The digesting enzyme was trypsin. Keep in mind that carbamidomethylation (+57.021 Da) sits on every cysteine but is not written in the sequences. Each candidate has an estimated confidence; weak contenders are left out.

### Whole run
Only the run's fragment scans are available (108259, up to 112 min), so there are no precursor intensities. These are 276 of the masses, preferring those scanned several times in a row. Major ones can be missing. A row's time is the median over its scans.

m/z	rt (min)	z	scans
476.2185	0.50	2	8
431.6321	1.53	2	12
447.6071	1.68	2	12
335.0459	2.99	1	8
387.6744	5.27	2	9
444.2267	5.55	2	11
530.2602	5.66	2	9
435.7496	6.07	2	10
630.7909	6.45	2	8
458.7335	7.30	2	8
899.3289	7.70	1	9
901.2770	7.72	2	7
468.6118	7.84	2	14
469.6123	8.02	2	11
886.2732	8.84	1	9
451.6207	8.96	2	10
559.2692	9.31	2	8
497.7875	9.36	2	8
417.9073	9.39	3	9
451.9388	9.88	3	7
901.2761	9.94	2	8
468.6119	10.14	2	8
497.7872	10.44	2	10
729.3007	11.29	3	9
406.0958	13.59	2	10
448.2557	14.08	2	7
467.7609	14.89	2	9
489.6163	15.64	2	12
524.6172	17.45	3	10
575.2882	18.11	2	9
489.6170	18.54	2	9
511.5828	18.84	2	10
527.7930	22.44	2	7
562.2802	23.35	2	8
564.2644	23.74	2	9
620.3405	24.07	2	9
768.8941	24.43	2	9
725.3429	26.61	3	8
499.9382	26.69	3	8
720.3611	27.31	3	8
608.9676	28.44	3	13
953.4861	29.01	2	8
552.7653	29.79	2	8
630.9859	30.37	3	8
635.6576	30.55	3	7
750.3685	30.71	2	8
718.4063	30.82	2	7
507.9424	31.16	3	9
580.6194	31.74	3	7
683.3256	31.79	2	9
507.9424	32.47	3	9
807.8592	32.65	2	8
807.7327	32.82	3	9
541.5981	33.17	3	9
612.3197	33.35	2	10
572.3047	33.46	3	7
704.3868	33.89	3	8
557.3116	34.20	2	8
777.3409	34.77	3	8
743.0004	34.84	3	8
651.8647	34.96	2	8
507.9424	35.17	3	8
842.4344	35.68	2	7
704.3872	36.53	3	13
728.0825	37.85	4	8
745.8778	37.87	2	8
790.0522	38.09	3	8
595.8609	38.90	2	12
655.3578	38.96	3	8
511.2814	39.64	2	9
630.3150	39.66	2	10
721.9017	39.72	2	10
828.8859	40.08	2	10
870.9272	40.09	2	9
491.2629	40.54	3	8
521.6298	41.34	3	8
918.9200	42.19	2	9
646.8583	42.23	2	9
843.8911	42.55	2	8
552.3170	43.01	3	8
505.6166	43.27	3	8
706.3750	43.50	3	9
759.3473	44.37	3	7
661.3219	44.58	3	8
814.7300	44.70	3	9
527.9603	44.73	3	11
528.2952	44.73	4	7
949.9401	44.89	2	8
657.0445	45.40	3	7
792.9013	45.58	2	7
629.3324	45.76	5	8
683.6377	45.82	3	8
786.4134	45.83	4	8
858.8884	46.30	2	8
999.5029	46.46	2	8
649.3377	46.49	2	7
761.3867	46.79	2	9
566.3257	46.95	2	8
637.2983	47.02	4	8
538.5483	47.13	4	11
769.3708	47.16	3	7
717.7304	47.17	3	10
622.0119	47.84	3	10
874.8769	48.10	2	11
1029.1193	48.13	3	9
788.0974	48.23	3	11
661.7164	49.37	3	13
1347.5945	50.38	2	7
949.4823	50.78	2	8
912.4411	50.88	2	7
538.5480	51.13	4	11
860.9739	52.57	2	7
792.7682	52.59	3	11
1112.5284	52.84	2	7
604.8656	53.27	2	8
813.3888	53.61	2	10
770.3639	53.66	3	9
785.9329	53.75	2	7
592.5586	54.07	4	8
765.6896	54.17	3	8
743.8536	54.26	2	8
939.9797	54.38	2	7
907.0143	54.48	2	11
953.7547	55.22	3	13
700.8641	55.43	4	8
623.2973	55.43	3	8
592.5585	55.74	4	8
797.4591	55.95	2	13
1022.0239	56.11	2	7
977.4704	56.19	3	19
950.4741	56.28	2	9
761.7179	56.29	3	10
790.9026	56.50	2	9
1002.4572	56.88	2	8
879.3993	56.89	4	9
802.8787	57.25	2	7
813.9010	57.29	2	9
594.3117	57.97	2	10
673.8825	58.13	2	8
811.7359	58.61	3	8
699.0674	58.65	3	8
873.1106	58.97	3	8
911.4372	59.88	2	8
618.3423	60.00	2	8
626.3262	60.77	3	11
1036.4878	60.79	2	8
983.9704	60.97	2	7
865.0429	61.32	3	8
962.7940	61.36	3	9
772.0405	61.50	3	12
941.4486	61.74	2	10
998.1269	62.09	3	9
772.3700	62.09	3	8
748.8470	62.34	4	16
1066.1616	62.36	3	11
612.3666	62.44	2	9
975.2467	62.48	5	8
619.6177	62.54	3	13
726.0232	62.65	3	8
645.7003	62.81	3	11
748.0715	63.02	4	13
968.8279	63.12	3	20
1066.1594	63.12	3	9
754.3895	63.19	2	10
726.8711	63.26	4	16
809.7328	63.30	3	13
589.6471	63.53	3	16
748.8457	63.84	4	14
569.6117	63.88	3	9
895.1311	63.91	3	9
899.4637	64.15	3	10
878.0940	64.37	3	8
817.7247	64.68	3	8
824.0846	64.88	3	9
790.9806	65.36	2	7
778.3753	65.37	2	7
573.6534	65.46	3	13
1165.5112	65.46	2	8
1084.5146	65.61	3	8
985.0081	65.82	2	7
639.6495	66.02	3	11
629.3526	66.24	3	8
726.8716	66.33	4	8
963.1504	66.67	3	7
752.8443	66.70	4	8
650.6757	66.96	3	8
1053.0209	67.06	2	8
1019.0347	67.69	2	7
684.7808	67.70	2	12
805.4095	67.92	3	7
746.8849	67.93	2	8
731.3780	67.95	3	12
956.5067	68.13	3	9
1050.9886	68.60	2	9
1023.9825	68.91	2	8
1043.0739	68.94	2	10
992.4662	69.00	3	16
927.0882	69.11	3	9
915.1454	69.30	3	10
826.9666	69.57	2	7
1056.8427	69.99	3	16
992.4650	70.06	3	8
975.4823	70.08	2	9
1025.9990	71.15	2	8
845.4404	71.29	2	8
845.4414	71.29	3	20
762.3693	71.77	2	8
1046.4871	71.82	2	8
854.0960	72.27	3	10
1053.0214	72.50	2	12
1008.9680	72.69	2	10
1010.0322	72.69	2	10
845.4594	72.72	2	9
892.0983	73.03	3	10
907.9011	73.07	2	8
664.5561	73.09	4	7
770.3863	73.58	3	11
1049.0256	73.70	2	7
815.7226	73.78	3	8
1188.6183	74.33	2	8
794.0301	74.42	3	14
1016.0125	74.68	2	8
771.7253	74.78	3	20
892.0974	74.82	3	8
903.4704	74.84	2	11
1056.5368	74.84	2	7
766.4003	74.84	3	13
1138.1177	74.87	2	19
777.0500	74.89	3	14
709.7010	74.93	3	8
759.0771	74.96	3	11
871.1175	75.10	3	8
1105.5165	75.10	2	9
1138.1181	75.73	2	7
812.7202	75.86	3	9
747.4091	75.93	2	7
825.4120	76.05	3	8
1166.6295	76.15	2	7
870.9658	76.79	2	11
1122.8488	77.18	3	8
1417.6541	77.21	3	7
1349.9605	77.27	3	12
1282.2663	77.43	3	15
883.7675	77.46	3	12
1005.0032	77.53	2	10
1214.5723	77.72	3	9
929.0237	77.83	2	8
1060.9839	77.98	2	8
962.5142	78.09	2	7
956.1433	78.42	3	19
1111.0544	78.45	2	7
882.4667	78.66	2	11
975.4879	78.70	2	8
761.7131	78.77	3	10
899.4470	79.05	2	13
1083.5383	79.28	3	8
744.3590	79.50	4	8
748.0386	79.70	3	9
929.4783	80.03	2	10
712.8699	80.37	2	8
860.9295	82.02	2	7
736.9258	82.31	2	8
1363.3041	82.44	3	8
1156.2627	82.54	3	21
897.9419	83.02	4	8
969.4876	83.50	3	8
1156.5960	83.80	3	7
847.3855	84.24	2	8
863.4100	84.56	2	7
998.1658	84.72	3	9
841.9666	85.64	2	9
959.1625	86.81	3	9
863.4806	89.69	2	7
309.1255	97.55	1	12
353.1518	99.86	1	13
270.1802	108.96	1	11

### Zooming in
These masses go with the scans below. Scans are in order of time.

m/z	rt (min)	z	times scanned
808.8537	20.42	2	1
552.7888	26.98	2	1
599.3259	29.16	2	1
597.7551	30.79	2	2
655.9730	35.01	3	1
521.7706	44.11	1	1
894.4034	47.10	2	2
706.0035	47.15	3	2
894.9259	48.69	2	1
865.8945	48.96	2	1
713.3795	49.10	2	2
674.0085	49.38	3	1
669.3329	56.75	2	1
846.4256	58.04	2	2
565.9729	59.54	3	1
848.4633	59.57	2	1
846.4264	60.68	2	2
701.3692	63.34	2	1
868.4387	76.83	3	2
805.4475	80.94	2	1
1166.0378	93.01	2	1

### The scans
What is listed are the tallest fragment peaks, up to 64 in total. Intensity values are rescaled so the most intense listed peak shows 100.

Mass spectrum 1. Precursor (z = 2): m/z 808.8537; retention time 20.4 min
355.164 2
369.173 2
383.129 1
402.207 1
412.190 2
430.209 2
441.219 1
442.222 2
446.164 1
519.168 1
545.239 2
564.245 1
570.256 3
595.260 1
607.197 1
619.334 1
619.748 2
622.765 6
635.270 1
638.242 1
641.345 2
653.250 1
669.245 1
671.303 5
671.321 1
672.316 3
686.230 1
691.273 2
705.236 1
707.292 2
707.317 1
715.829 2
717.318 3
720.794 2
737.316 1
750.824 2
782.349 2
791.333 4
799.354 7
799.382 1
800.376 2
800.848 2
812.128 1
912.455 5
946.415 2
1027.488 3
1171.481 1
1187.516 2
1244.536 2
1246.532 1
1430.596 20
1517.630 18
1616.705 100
Annotated peaks: 1616.705 -> parent, 1430.596 -> y11, 1517.630 -> y12, 622.765 -> y10++, 912.455 -> y7, 671.303 -> y5, 1027.488 -> y8, 570.256 -> y4, 1187.516 -> y9, 782.349 -> y6-NH3, 1244.536 -> y10, 750.824 -> y12-NH3++, 430.209 -> b4, 946.415 -> b8, 412.190 -> b4-H2O, 707.292 -> y11-NH3++, 441.219 -> y3, 799.382 -> y6, 519.168 -> internal WGCD
Likeliest peptide: VSWGCDLQTEHER (confidence 99%)

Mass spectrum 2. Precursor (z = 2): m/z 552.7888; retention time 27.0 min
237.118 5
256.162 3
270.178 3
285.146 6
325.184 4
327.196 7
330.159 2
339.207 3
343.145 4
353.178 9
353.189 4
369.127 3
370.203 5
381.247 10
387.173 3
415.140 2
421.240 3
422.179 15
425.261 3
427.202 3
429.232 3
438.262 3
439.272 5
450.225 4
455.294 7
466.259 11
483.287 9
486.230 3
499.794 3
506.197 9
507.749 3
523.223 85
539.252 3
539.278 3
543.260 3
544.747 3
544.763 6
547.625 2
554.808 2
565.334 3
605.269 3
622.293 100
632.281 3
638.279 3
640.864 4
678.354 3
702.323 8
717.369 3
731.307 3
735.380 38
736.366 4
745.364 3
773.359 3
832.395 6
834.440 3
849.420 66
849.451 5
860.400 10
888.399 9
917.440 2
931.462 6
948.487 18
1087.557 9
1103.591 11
Annotated peaks: 622.293 -> y5, 523.223 -> y4, 849.420 -> y7, 735.380 -> y6, 948.487 -> y8, 422.179 -> y3, 466.259 -> b5-NH3, 353.178 -> b4-NH3, 506.197 -> y4-NH3, 483.287 -> b5, 455.294 -> a5, 931.462 -> y8-NH3, 832.395 -> y7-NH3, 370.203 -> b4, 605.269 -> y5-NH3, 565.334 -> b6-NH3, 256.162 -> b3, 717.369 -> y6-H2O
Likeliest peptide: GVVNLVTCSR (confidence 99%)

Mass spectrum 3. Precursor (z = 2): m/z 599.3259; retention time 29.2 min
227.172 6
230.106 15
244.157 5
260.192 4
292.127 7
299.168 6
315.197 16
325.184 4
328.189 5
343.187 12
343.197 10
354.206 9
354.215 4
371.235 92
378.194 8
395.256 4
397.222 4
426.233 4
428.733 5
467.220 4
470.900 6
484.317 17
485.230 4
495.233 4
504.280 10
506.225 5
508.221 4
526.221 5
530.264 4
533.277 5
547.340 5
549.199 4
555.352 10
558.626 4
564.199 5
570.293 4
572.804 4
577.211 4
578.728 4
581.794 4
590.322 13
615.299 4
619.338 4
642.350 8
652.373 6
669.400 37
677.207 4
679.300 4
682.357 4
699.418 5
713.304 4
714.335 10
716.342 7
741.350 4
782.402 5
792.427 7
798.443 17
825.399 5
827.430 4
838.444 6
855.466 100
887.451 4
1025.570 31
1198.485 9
Annotated peaks: 855.466 -> y8, 371.235 -> y3, 669.400 -> y6, 1025.570 -> y10, 484.317 -> y4, 798.443 -> y7, 590.322 -> parent-H2O++, 504.280 -> y10-H2O++, 555.352 -> y5, 714.335 -> b8, 343.197 -> b4, 652.373 -> y6-NH3, 838.444 -> y8-NH3, 299.168 -> internal NAI, 354.215 -> y3-NH3, 325.184 -> b4-H2O, 827.430 -> b9
Likeliest peptide: TAGIGENAIPVR (confidence 99%)

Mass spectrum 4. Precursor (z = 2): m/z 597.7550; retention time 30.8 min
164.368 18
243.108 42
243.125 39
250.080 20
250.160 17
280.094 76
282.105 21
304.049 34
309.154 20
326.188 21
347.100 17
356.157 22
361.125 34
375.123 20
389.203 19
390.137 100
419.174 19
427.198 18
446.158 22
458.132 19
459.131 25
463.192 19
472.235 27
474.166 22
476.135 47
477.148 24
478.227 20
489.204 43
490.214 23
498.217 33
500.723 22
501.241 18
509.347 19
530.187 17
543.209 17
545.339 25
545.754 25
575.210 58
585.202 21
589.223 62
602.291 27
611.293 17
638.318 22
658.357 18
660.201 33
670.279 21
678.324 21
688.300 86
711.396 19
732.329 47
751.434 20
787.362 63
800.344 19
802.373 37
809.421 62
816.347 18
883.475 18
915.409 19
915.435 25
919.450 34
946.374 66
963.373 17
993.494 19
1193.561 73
Annotated peaks: 390.137 -> y3-H2O, 688.300 -> b6, 280.094 -> y2, 787.362 -> b7, 575.210 -> b5, 732.329 -> y6-NH3, 489.204 -> y4-H2O, 802.373 -> y7-H2O, 602.291 -> y5-H2O, 915.435 -> b8, 670.279 -> b6-H2O, 963.373 -> y8-NH3, 347.100 -> internal DCA
Likeliest peptide: VDCAELVQTC (confidence 60%)

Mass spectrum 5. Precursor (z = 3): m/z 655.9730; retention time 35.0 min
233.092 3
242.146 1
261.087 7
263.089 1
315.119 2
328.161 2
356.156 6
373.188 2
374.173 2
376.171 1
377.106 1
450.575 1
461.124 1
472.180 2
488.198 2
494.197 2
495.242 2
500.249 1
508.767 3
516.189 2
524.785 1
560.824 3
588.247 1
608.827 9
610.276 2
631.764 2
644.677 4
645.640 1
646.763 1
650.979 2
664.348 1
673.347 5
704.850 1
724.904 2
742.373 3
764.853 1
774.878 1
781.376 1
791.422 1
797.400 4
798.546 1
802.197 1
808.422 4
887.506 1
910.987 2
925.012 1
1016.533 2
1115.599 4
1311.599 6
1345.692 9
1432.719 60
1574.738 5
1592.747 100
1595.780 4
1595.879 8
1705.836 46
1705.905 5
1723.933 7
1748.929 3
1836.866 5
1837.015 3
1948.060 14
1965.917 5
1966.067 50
Annotated peaks: 1592.747 -> y14, 1432.719 -> y13, 1705.836 -> y15, 1345.692 -> y12, 608.827 -> y11++, 261.087 -> b2, 673.347 -> y12++, 1574.738 -> y14-H2O, 1965.917 -> parent, 1836.866 -> y16, 1115.599 -> y10, 233.092 -> a2, 508.767 -> y9++, 374.173 -> b3, 516.189 -> b4-H2O, 1016.533 -> y9, 500.249 -> y9-NH3++, 664.348 -> y12-H2O++
Likeliest peptide: EMICSETVEEREAALAK (confidence 99%)

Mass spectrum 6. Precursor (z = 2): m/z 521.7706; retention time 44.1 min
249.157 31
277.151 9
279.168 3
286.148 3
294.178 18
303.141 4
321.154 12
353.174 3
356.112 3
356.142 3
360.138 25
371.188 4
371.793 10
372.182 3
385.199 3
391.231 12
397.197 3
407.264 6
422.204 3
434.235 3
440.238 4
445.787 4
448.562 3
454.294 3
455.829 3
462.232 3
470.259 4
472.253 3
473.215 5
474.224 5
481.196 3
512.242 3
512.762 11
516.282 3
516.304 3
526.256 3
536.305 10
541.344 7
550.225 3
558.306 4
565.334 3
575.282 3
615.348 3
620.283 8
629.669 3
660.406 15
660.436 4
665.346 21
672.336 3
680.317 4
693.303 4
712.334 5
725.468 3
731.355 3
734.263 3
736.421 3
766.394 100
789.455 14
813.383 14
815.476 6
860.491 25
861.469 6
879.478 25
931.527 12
Annotated peaks: 766.394 -> y6, 249.157 -> a2, 879.478 -> y7, 360.138 -> internal TEE, 665.346 -> y5, 294.178 -> y2, 512.762 -> parent-H2O++, 536.305 -> y4, 277.151 -> b2, 861.469 -> y7-H2O, 407.264 -> y3, 440.238 -> y7++, 731.355 -> b6-H2O
Likeliest peptide: YLTEEIFK (confidence 99%)

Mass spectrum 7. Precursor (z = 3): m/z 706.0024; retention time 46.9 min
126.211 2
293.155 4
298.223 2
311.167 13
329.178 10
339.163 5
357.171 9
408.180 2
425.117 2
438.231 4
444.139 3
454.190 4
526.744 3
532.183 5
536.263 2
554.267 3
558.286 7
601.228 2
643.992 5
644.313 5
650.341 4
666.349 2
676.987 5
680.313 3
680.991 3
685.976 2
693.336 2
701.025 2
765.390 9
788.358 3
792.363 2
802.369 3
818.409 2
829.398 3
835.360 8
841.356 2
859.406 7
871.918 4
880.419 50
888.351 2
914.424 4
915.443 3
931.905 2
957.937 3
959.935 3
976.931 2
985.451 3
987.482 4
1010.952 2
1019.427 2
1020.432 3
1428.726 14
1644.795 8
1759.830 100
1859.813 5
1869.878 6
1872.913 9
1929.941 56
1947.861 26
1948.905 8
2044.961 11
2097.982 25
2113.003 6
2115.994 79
Annotated peaks: 1759.830 -> y15, 2115.994 -> parent, 1929.941 -> y17, 880.419 -> y15++, 1428.726 -> y12, 2044.961 -> y18, 329.178 -> a4, 1872.913 -> y16, 765.390 -> y13++, 357.171 -> b4, 1644.795 -> y14, 558.286 -> y9++, 339.163 -> b4-H2O, 454.190 -> b5-H2O, 650.341 -> y11++, 987.482 -> y8, 438.231 -> y3, 829.398 -> y6, 985.451 -> b18++, 666.349 -> y5, 888.351 -> b9, 976.931 -> b18-NH3++
Likeliest peptide: ADGIDDTEAIKGTYLDQYK (confidence 99%)

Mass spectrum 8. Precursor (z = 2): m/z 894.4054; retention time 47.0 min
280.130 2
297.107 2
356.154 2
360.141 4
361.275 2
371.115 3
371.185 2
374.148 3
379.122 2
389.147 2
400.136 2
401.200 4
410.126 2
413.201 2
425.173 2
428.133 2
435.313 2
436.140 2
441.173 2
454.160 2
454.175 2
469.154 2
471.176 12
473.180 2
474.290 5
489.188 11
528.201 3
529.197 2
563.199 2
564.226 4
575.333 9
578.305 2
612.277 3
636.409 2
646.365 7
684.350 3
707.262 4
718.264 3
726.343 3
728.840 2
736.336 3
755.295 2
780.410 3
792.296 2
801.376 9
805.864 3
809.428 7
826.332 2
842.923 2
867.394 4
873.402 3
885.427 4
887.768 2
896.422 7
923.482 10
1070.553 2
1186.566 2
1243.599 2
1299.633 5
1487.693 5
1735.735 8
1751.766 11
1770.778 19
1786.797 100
Annotated peaks: 471.176 -> b5-H2O, 489.188 -> b5, 923.482 -> y8, 801.376 -> y15++, 575.333 -> y5, 809.428 -> y7, 646.365 -> y6, 1299.633 -> y12, 474.290 -> y4, 1487.693 -> y14, 401.200 -> internal ATDL, 528.201 -> b6-H2O, 371.115 -> b4-NH3, 718.264 -> b8, 529.197 -> b6-NH3, 1070.553 -> y9
Likeliest peptide: GENSTGGDFNYATDLVK (confidence 99%)

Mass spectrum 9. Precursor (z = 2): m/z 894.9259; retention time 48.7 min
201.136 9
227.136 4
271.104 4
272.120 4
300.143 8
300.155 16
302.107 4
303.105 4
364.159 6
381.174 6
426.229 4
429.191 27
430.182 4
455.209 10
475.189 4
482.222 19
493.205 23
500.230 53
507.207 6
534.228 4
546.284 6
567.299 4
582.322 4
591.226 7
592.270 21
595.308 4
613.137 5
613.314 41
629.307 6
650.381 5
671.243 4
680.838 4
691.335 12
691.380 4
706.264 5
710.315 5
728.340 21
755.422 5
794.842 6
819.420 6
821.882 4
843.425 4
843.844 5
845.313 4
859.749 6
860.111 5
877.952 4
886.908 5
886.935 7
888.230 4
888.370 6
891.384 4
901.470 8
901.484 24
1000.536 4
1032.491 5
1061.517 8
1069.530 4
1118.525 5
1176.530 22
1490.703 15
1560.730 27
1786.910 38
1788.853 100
Annotated peaks: 500.230 -> b5, 613.314 -> b6, 1560.730 -> y14, 429.191 -> b4, 901.484 -> y8, 493.205 -> y4, 1176.530 -> y10, 592.270 -> y5, 728.340 -> b7, 482.222 -> b5-H2O, 300.155 -> b3, 691.335 -> y6, 1061.517 -> y9, 888.370 -> b8, 364.159 -> y3, 595.308 -> b6-H2O, 272.120 -> internal AEA, 680.838 -> y12++, 821.882 -> y15-NH3++, 475.189 -> y4-H2O
Likeliest peptide: EVAEAIDCPLVVEGCK (confidence 99%)

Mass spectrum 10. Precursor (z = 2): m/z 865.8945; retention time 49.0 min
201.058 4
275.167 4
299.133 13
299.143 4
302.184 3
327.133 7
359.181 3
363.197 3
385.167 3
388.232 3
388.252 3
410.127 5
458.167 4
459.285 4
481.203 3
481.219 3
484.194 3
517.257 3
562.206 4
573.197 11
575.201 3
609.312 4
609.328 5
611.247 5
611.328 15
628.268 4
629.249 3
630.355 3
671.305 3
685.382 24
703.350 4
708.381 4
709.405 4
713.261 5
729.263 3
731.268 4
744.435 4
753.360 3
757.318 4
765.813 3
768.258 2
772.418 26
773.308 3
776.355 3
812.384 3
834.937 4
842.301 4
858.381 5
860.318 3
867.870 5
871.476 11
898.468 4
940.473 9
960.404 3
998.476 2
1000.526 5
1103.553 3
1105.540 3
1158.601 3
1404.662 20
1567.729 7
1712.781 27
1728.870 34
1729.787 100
Annotated peaks: 772.418 -> y8, 685.382 -> y7, 1404.662 -> y14, 871.476 -> y9, 573.197 -> b4, 1567.729 -> y15, 327.133 -> b2, 1000.526 -> y10, 713.261 -> b6-H2O, 842.301 -> b7-H2O, 731.268 -> b6, 299.143 -> a2, 458.167 -> b3, 459.285 -> y5, 275.167 -> y3, 860.318 -> b7, 388.252 -> y4, 1158.601 -> y12, 385.167 -> internal SPEA
Likeliest peptide: YYMDGTEVSPEALAGK (confidence 99%)

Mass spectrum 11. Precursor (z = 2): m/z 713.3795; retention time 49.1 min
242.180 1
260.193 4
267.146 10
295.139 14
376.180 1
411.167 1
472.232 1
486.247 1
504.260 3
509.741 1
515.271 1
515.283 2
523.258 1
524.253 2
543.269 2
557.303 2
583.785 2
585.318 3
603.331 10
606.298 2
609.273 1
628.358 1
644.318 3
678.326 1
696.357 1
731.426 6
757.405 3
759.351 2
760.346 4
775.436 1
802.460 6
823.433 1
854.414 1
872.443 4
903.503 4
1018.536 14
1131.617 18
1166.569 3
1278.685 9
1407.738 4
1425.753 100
Annotated peaks: 1425.753 -> parent, 1131.617 -> y10, 295.139 -> b2, 1018.536 -> y9, 603.331 -> y5, 267.146 -> a2, 1278.685 -> y11, 731.426 -> y6, 802.460 -> y7, 903.503 -> y8, 260.193 -> y2, 504.260 -> y4, 1166.569 -> b10, 585.318 -> y5-H2O, 583.785 -> b10++, 557.303 -> y10-H2O++, 606.298 -> b5-H2O, 823.433 -> b7, 523.258 -> b4, 486.247 -> y4-H2O
Likeliest peptide: FFIDTAKVEDIK (confidence 99%)

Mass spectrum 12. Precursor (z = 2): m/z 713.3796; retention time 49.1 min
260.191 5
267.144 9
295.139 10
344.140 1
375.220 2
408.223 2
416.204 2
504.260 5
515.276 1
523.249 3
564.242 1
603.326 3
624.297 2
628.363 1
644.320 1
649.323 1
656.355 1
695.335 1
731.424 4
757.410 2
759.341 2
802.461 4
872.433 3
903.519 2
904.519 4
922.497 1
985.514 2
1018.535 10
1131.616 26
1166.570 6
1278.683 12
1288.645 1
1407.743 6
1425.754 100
Same precursor as scan 11 and at about the same time. Shared peaks include that scan's y4, y5, y6, y7, y8, y9, y10 and y11.
Annotated peaks: 1425.754 -> parent, 1131.616 -> y10, 1278.683 -> y11, 1018.535 -> y9, 295.139 -> b2, 267.144 -> a2, 1166.570 -> b10, 260.191 -> y2, 504.260 -> y4, 802.461 -> y7, 731.424 -> y6, 523.249 -> b4, 603.326 -> y5, 903.519 -> y8, 408.223 -> b3, 375.220 -> y3, 624.297 -> b5, 695.335 -> b6, 344.140 -> internal VED, 922.497 -> b8
Likeliest peptide: FFIDTAKVEDIK (confidence 99%)

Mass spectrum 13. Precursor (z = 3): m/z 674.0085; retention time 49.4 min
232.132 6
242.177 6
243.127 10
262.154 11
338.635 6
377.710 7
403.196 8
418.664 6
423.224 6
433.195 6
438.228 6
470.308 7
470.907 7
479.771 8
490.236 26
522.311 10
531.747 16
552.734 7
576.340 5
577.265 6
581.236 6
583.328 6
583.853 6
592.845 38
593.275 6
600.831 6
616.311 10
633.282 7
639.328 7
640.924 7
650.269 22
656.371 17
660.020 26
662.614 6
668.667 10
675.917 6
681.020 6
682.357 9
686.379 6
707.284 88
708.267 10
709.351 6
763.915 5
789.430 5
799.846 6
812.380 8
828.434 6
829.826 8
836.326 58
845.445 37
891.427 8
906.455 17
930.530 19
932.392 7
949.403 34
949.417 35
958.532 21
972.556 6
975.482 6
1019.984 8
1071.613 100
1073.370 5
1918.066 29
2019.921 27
Annotated peaks: 1071.613 -> b9, 707.284 -> y8, 836.326 -> y9, 592.845 -> b10++, 845.445 -> b7, 949.417 -> y10, 490.236 -> y6, 650.269 -> y7, 958.532 -> b8, 930.530 -> a8, 531.747 -> y11++, 403.196 -> y5, 479.771 -> b8++, 932.392 -> y10-NH3, 470.308 -> b4, 583.853 -> b10-H2O++, 423.224 -> b7++, 828.434 -> b7-NH3, 418.664 -> y9++
Likeliest peptide: LVTRYPDILLEGCSGGGGR (confidence 90%)

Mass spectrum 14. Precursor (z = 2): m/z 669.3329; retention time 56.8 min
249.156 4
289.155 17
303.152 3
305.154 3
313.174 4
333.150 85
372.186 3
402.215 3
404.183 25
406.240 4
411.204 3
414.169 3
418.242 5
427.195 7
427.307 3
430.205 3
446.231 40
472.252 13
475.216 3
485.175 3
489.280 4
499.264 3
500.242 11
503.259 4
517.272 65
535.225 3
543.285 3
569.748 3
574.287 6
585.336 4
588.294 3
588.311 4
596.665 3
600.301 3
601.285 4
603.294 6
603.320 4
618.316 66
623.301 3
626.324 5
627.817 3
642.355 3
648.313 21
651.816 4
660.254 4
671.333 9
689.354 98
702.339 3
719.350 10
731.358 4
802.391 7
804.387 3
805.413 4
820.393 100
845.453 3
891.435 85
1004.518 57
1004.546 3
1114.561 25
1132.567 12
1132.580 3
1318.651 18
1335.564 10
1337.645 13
Annotated peaks: 820.393 -> y6, 689.354 -> y5, 333.150 -> b3, 517.272 -> b5, 1004.518 -> y8, 648.313 -> b6, 500.242 -> b5-NH3, 671.333 -> y5-H2O, 802.391 -> y6-H2O, 603.294 -> y10-NH3++, 489.280 -> a5, 305.154 -> a3, 499.264 -> b5-H2O, 543.285 -> y4-NH3
Likeliest peptide: NAFALMEREQK as its M+1 isotope (confidence 25%)

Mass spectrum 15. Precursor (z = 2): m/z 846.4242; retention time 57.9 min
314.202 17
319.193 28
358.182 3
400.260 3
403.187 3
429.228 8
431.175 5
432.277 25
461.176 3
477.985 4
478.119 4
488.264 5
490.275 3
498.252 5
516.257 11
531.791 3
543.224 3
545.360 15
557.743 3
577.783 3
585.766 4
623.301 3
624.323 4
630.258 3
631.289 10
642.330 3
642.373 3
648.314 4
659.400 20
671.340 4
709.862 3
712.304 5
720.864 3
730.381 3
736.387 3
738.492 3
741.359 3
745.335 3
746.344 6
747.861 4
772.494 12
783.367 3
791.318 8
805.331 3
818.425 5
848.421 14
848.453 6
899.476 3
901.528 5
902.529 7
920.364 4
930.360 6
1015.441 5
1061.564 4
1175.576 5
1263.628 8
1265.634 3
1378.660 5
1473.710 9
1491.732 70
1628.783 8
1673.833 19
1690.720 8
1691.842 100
Annotated peaks: 1691.842 -> parent, 1491.732 -> y13, 319.193 -> y3, 432.277 -> y4, 659.400 -> y6, 314.202 -> b3, 545.360 -> y5, 772.494 -> y7, 516.257 -> b5, 631.289 -> b6, 1473.710 -> y13-H2O, 791.318 -> b7, 429.228 -> b4, 1263.628 -> y11, 498.252 -> b5-H2O, 1378.660 -> y12, 488.264 -> a5, 901.528 -> y8, 431.175 -> internal LDSD, 1015.441 -> b9-H2O, 478.119 -> internal DSDC, 1061.564 -> y9, 920.364 -> b8, 642.373 -> y6-NH3, 623.301 -> y11-H2O++
Likeliest peptide: TVLDSDCELNILTAK (confidence 50%); or TVIDSDCELNILTAK (confidence 50%)
Leucine and isoleucine cannot be told apart here.

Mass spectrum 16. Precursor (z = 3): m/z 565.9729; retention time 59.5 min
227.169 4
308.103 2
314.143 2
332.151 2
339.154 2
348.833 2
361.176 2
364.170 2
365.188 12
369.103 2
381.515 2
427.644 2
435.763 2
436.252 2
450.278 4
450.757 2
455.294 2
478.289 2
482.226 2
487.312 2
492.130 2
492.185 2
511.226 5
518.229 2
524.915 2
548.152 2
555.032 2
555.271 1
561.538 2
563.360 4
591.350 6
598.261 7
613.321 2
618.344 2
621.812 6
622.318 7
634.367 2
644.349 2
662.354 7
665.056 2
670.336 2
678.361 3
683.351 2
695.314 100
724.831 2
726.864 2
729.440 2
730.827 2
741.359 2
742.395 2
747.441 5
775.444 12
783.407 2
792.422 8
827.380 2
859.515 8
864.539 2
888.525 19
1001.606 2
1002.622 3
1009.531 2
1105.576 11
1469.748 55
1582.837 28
Annotated peaks: 695.314 -> y6, 1469.748 -> y13, 1582.837 -> y14, 888.525 -> b8, 775.444 -> b7, 1105.576 -> y10, 598.261 -> y5, 622.318 -> y11++ isotope, 591.350 -> b5, 621.812 -> y11++, 511.226 -> y4, 563.360 -> a5, 678.361 -> y12++, 308.103 -> internal FC, 492.185 -> internal PSFC, 1001.606 -> b9, 339.154 -> y6-H2O++, 435.763 -> b8-H2O++, 364.170 -> y3, 436.252 -> b8-NH3++, 726.864 -> y13-NH3++, 783.407 -> y14-NH3++
Likeliest peptide: IINIHPSLIPSFCGK (confidence 99%)

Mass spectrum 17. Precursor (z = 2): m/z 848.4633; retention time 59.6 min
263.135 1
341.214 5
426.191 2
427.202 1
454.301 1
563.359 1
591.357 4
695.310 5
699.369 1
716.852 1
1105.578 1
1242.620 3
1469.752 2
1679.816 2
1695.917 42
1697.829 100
The same neutral mass as scan 16, in a different charge state and at about the same time. Shared peaks include scan 16's b5, y6, y10 and y13.
Annotated peaks: 1695.917 -> parent, 695.310 -> y6, 341.214 -> b3, 591.357 -> b5, 1242.620 -> y11, 1469.752 -> y13, 563.359 -> a5, 1105.578 -> y10, 454.301 -> b4
Likeliest peptide: IINIHPSLIPSFCGK (confidence 90%)

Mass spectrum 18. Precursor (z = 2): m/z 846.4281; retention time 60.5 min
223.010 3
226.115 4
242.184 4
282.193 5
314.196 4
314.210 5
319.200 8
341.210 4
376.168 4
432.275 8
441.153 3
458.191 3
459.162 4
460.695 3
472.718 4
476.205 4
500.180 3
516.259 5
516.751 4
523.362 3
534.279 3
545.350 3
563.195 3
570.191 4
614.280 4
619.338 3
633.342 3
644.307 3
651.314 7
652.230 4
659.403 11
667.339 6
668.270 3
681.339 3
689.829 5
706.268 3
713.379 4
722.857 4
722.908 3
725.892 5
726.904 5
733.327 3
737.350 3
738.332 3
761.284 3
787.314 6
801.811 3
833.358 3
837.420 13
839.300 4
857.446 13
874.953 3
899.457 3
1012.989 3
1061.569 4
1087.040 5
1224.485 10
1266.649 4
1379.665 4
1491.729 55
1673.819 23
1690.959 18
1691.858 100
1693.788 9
Annotated peaks: 1691.858 -> parent, 1491.729 -> y13, 837.420 -> parent-H2O++, 659.403 -> y6, 432.275 -> y4, 319.200 -> y3, 314.210 -> b3, 516.259 -> b5, 689.829 -> y12++, 1061.569 -> y9
Likeliest peptide: TVLDSDCELNILTAK (confidence 50%); or TVIDSDCELNILTAK (confidence 50%)
Leucine and isoleucine cannot be told apart here.

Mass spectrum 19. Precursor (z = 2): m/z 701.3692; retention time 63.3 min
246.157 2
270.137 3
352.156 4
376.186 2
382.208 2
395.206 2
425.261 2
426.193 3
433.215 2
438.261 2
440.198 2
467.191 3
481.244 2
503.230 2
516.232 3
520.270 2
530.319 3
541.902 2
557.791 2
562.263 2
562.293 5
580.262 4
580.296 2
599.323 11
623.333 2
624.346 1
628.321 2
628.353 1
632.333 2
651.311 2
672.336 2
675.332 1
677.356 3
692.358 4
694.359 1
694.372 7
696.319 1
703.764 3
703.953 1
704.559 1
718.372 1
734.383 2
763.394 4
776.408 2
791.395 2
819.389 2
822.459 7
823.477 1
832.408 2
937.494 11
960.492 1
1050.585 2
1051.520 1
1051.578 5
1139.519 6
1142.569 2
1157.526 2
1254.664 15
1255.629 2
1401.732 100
Annotated peaks: 1401.732 -> parent, 1254.664 -> y11, 599.323 -> y10++, 937.494 -> y8, 694.372 -> y6, 822.459 -> y7, 580.262 -> b5, 692.358 -> parent-H2O++, 677.356 -> y6-NH3, 1142.569 -> b10, 623.333 -> y5, 562.263 -> b5-H2O, 481.244 -> b9-H2O++, 1050.585 -> y9, 1255.629 -> b11, 376.186 -> internal FLD, 628.321 -> b11++
Likeliest peptide: FGFLDKAEAYLK (confidence 99%)

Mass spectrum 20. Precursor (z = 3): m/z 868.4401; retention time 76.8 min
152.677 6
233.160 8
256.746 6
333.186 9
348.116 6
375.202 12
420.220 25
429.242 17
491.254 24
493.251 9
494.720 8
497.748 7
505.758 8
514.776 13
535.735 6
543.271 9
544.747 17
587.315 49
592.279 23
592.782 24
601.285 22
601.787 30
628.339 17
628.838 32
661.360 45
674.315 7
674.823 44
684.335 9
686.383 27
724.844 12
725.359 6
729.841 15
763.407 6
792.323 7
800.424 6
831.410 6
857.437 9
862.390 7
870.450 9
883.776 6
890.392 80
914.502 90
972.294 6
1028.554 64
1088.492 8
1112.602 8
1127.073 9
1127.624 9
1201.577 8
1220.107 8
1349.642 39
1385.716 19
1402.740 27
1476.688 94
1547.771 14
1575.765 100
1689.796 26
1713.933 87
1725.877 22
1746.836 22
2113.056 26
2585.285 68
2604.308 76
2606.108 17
Annotated peaks: 1575.765 -> b14, 1476.688 -> b13, 914.502 -> y9, 1713.933 -> y16, 890.392 -> b8, 1028.554 -> y10, 587.315 -> y5-NH3, 661.360 -> y6, 674.823 -> b12++, 601.787 -> b11++ isotope, 686.383 -> internal PTLFQV, 1402.740 -> y13, 2113.056 -> b20, 1689.796 -> b15, 420.220 -> y3, 592.782 -> b11-NH3++, 491.254 -> y4, 592.279 -> b11-H2O++, 1746.836 -> b16, 601.285 -> b11++, 1385.716 -> y13-NH3, 429.242 -> y8++, 628.339 -> y12++, 544.747 -> b10++, 729.841 -> b13-H2O++, 1547.771 -> a14, 514.776 -> y10++, 375.202 -> internal FQV, 1127.073 -> b22-H2O++, 333.186 -> y2, 1127.624 -> y11, 1088.492 -> b10, 1220.107 -> b23-H2O++, 1201.577 -> b11, 862.390 -> a8, 800.424 -> y15-NH3++, 348.116 -> b3, 535.735 -> b10-H2O++
Likeliest peptide: SEMAKDEVPTLFQVNGPVGLASWK (confidence 99%)

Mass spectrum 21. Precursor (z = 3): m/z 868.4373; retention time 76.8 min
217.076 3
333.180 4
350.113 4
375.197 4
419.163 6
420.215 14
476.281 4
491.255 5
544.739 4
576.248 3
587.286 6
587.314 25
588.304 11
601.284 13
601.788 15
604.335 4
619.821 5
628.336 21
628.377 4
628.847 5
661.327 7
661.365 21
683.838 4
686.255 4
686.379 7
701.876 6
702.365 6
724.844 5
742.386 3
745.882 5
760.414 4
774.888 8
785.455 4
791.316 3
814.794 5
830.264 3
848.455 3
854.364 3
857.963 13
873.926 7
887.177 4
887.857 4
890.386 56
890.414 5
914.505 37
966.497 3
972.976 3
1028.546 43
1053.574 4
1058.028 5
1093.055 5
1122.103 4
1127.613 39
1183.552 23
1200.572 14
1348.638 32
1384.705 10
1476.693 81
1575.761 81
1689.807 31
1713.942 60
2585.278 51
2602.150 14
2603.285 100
The same precursor as scan 20 and at about the same time. Shared peaks include scan 20's y3, y4, y6, y9, y10, y11, y12++ and y16.
Annotated peaks: 2603.285 -> parent, 1476.693 -> b13, 1575.761 -> b14, 1713.942 -> y16, 890.386 -> b8, 1028.546 -> y10, 1127.613 -> y11, 914.505 -> y9, 1348.638 -> b12, 1689.807 -> b15, 587.314 -> y5-NH3, 1183.552 -> b11-H2O, 628.336 -> y12++, 661.365 -> y6, 601.788 -> b11++ isotope, 420.215 -> y3, 601.284 -> b11++, 1384.705 -> y13-H2O, 873.926 -> b16++, 686.379 -> internal PTLFQV, 419.163 -> b4, 701.876 -> y13++, 491.255 -> y4, 619.821 -> y12-NH3++, 544.739 -> b10++, 375.197 -> internal FQV, 604.335 -> y5, 791.316 -> b7, 848.455 -> y16-H2O++
Likeliest peptide: SEMAKDEVPTLFQVNGPVGLASWK (confidence 99%)

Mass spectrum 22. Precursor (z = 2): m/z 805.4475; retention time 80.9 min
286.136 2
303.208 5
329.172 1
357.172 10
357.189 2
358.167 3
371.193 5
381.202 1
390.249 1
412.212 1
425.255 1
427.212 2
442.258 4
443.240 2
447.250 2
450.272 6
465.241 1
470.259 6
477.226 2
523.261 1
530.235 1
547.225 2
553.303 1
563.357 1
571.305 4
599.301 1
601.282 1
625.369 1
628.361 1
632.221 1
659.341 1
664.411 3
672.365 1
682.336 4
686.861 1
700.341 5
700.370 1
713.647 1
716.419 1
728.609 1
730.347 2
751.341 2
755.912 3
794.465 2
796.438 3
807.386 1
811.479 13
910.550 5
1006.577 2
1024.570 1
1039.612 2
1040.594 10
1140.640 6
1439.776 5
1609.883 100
Annotated peaks: 1609.883 -> parent, 811.479 -> y6, 357.172 -> b4, 450.272 -> y3, 1140.640 -> y9, 470.259 -> b5, 1439.776 -> y12, 371.193 -> internal ADAI, 303.208 -> y2, 796.438 -> parent-H2O++, 664.411 -> y5, 755.912 -> y13++, 286.136 -> b3, 794.465 -> y6-NH3, 563.357 -> y4
Likeliest peptide: VADAISEIFTLFKR (confidence 99%)

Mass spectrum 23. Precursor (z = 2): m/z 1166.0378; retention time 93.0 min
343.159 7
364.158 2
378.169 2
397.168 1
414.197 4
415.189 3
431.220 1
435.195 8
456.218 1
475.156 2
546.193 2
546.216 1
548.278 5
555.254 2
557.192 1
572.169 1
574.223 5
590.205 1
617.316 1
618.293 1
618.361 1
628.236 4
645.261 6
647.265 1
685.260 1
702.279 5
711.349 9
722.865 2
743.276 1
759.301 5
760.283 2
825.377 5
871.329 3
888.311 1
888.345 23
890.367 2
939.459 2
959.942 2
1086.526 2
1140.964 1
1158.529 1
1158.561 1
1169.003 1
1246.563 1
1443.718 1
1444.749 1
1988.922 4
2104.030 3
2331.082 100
Annotated peaks: 888.345 -> b9, 711.349 -> y6, 435.195 -> y4, 343.159 -> b3, 645.261 -> b6, 759.301 -> b8, 574.223 -> b5, 702.279 -> b7, 548.278 -> y5, 414.197 -> b4, 628.236 -> b6-NH3, 1988.922 -> y18, 871.329 -> b9-NH3, 364.158 -> y3, 939.459 -> y8, 1086.526 -> y9, 397.168 -> b4-NH3, 1443.718 -> y12, 685.260 -> b7-NH3, 557.192 -> b5-NH3, 618.361 -> internal PLFFL
Likeliest peptide: NDIACAGGEPLFFLDYIACGK (confidence 99%)

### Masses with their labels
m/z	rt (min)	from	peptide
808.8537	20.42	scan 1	VSWGCDLQTEHER
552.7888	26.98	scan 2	GVVNLVTCSR
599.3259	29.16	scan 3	TAGIGENAIPVR
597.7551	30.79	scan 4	VDCAELVQTC (uncertain)
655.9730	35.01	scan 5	EMICSETVEEREAALAK
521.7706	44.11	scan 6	YLTEEIFK
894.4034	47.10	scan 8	GENSTGGDFNYATDLVK
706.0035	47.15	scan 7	ADGIDDTEAIKGTYLDQYK
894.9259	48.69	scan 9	EVAEAIDCPLVVEGCK
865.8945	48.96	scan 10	YYMDGTEVSPEALAGK
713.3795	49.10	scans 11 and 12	FFIDTAKVEDIK
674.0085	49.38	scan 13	LVTRYPDILLEGCSGGGGR
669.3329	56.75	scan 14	NAFALMEREQK as its M+1 isotope (only a guess)
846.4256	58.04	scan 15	TVLDSDCELNILTAK (I or L uncertain)
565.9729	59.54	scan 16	IINIHPSLIPSFCGK
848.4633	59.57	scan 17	IINIHPSLIPSFCGK
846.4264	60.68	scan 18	TVLDSDCELNILTAK (I or L uncertain)
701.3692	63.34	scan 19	FGFLDKAEAYLK
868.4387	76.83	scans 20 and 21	SEMAKDEVPTLFQVNGPVGLASWK
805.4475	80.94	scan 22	VADAISEIFTLFKR
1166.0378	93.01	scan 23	NDIACAGGEPLFFLDYIACGK